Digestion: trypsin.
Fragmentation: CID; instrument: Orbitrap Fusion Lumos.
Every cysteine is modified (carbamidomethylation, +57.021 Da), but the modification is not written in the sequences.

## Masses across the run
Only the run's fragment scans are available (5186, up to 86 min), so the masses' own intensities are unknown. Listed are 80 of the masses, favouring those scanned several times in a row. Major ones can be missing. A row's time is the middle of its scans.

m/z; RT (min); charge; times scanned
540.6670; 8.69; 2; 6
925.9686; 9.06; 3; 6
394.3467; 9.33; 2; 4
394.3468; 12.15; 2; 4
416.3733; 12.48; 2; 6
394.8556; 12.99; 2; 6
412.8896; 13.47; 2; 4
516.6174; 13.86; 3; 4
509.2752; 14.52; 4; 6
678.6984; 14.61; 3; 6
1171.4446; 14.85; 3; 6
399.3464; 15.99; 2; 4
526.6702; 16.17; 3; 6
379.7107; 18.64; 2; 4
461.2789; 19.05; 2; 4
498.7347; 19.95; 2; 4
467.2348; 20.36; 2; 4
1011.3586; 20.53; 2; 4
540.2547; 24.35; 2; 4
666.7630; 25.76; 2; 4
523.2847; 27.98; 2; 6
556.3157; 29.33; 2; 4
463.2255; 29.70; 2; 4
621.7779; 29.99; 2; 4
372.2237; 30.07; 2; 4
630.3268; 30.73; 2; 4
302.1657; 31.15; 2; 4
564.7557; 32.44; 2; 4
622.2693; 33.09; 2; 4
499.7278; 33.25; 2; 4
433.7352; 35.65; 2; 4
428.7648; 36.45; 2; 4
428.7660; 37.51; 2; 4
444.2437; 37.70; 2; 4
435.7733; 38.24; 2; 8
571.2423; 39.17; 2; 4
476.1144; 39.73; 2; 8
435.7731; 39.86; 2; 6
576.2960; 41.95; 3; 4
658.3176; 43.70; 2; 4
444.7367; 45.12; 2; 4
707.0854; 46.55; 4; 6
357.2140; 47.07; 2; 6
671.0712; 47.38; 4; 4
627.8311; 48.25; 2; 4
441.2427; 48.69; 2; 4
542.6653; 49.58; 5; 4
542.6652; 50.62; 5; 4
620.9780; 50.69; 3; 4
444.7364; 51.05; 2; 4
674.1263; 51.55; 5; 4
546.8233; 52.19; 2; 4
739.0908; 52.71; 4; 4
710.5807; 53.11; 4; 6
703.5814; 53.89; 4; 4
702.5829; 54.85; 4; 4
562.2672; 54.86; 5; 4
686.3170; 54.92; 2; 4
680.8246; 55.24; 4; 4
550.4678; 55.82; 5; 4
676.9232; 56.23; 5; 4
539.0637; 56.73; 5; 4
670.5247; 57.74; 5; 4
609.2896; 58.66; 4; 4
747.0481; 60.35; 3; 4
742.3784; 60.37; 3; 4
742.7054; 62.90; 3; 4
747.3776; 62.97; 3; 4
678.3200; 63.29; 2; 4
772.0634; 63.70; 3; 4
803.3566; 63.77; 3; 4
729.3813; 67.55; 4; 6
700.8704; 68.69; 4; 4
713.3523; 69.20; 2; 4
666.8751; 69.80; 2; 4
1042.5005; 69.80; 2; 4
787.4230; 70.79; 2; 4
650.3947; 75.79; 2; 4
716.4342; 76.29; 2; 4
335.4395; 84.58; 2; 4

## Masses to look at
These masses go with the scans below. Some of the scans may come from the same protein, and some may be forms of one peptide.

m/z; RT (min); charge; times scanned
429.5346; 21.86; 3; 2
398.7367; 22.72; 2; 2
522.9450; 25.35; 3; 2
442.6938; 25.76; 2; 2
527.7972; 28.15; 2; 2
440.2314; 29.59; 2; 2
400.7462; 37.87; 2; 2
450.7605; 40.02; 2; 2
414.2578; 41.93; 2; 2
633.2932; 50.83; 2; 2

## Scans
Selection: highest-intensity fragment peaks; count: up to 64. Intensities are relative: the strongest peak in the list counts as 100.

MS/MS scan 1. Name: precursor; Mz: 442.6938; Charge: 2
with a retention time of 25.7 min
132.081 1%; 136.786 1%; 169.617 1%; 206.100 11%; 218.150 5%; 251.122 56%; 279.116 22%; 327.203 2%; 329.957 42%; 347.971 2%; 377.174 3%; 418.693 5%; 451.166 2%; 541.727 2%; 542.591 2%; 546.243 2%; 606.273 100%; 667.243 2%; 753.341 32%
Best candidate: MFGDSEAK (95%)
Ion assignments: y2 (218.150) | a2 (251.122) | b2 (279.116) | y7++ (377.174) | b4 (451.166) | y6 (606.273) | b6 (667.243) | y7 (753.341)

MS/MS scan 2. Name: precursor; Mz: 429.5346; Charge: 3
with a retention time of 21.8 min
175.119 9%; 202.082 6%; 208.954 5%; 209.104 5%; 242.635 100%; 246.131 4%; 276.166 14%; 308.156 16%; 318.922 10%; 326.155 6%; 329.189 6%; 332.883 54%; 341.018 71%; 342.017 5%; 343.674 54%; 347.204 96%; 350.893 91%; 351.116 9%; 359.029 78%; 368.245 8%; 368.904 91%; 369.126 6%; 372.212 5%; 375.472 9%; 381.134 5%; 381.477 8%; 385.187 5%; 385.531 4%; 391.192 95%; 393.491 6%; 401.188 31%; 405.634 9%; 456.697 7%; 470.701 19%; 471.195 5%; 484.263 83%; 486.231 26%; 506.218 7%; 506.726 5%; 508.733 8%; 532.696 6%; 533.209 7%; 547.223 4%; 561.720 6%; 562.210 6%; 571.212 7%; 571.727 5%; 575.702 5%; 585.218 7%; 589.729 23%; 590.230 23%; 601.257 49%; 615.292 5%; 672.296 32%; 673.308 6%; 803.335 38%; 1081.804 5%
Best candidate: DRVDDAMHATR (99%)
Ion assignments: y1 (175.119) | HA internal (209.104) | y4++ (242.635) | y2 (276.166) | y5++ (308.156) | y6++ (343.674) | y3 (347.204) | y10+++ (391.192) | y7++ (401.188) | b8++ (470.701) | y4 (484.263) | b4 (486.231) | b9++ (506.218) | b5 (601.257) | b6 (672.296) | b7 (803.335)

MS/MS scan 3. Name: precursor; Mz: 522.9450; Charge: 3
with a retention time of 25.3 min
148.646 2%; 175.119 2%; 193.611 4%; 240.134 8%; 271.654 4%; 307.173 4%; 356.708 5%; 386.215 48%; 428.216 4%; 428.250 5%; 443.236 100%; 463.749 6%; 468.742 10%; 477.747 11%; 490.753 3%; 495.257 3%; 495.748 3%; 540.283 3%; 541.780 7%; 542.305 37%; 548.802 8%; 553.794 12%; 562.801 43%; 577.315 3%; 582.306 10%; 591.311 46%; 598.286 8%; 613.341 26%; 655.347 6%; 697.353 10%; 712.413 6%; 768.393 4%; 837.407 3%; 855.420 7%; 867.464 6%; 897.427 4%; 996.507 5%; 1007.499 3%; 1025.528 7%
Best candidate: not identified

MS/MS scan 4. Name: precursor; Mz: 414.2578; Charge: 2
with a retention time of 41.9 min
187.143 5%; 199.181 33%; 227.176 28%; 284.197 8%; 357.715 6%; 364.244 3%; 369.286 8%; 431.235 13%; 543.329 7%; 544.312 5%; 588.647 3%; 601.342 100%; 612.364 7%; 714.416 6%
Best candidate: ILGLNAAR (55%) / LLGAGLQR (45%)
Ion assignments for the first candidate: a2 (199.181) | b2 (227.176) | b3 (284.197) | y7++ (357.715) | y4 (431.235) | y5 (544.312) | y6 (601.342) | y7 (714.416)

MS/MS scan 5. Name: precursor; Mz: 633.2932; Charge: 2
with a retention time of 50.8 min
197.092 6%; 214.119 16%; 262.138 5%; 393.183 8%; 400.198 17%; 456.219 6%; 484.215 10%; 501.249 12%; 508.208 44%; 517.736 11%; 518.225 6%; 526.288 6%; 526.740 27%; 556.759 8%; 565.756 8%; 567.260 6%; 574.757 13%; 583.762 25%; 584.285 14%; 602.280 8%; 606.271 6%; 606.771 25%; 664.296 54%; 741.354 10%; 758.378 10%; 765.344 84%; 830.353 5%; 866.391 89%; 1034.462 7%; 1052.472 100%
Best candidate: unassigned

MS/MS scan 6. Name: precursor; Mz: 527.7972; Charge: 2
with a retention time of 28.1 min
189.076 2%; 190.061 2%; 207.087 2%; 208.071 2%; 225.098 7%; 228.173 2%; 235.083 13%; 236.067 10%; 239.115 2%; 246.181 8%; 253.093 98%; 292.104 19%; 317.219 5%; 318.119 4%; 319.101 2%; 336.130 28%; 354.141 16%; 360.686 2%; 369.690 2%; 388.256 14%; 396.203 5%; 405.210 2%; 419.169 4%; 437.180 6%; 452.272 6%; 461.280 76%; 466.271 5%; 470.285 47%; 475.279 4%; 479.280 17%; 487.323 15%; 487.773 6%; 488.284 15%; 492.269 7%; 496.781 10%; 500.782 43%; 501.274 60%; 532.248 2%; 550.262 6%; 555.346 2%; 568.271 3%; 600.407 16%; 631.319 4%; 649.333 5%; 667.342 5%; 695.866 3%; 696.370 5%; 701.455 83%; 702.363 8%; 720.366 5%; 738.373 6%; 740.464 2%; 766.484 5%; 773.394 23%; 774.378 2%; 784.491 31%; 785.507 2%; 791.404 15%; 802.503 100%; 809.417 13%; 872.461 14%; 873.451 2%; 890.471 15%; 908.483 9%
Best candidate: DHTTLVAAVK (99%)
Ion assignments: a2 (225.098) | y2-H2O (228.173) | b2-H2O (235.083) | HT internal (239.115) | y2 (246.181) | b2 (253.093) | y3 (317.219) | b3-H2O (336.130) | b3 (354.141) | b7-H2O++ (360.686) | b7++ (369.690) | y4 (388.256) | b8-H2O++ (396.203) | b8++ (405.210) | b4-H2O (437.180) | y9-H2O++ (461.280) | y9++ (470.285) | y5 (487.323) | b5-H2O (550.262) | b5 (568.271) | y6 (600.407) | b6-H2O (649.333) | b6 (667.342) | y7 (701.455) | b7-H2O (720.366) | b7 (738.373) | y8-H2O (784.491) | b8-H2O (791.404) | y8 (802.503) | b8 (809.417) | b9-H2O (890.471) | b9 (908.483)

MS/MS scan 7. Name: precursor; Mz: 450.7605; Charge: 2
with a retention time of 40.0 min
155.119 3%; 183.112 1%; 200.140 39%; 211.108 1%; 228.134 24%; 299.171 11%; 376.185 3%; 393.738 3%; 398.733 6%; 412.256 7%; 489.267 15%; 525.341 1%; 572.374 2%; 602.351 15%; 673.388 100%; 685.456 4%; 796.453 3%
Best candidate: NIAILNDK (98%)
Ion assignments: a2 (200.140) | b2-NH3 (211.108) | b2 (228.134) | b3 (299.171) | y3 (376.185) | y7++ (393.738) | b4 (412.256) | y4 (489.267) | b5 (525.341) | y5 (602.351) | y6 (673.388)

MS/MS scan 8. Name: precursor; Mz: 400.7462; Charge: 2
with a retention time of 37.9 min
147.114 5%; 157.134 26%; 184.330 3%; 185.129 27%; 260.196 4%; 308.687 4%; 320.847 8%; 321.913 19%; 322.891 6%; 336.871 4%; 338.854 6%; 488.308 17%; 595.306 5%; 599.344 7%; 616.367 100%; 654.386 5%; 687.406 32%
Best candidate: LAQDLLK (99%)
Ion assignments: y1 (147.114) | a2 (157.134) | b2 (185.129) | y2 (260.196) | y5++ (308.687) | y4 (488.308) | y5-NH3 (599.344) | y5 (616.367) | b6 (654.386) | y6 (687.406)

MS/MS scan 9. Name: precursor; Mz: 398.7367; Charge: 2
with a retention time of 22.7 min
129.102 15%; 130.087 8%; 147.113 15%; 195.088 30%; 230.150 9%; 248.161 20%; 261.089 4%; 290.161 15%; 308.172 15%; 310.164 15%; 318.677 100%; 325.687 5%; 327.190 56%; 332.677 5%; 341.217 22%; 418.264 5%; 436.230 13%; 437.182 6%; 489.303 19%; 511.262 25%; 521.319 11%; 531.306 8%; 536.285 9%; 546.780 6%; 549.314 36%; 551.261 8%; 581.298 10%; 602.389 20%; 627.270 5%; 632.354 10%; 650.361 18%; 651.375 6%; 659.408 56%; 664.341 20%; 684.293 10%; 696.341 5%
Best candidate: HGIAGLTK (99%)
Ion assignments: y1-H2O (129.102) | y1-NH3 (130.087) | y1 (147.113) | b2 (195.088) | y2-H2O (230.150) | y2 (248.161) | b3-H2O (290.161) | b3 (308.172) | b7++ (325.687) | y4 (418.264) | b5 (436.230) | y5 (489.303) | a6 (521.319) | b6-H2O (531.306) | b6 (549.314) | y6 (602.389) | b7-H2O (632.354) | b7 (650.361) | y7 (659.408)

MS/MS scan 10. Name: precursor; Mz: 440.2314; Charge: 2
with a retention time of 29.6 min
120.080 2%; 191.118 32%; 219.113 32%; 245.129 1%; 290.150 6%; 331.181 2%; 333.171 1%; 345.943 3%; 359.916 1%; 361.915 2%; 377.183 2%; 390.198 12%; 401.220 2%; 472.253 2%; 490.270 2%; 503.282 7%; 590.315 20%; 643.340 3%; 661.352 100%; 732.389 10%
Best candidate: FIELSDR (90%)
Ion assignments: immonium F (120.080) | y2 (290.150) | y3 (377.183) | b3 (390.198) | y4-H2O (472.253) | y4 (490.270) | b4 (503.282) | b5 (590.315) | y6 (732.389)

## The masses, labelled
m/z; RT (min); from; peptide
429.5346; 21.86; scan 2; DRVDDAMHATR
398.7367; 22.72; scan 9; HGIAGLTK
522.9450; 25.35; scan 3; unknown
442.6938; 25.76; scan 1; MFGDSEAK
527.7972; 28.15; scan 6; DHTTLVAAVK
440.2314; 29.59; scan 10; FIELSDR
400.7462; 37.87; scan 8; LAQDLLK
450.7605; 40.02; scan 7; NIAILNDK
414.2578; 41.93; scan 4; ILGLNAAR (uncertain)
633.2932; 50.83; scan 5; unknown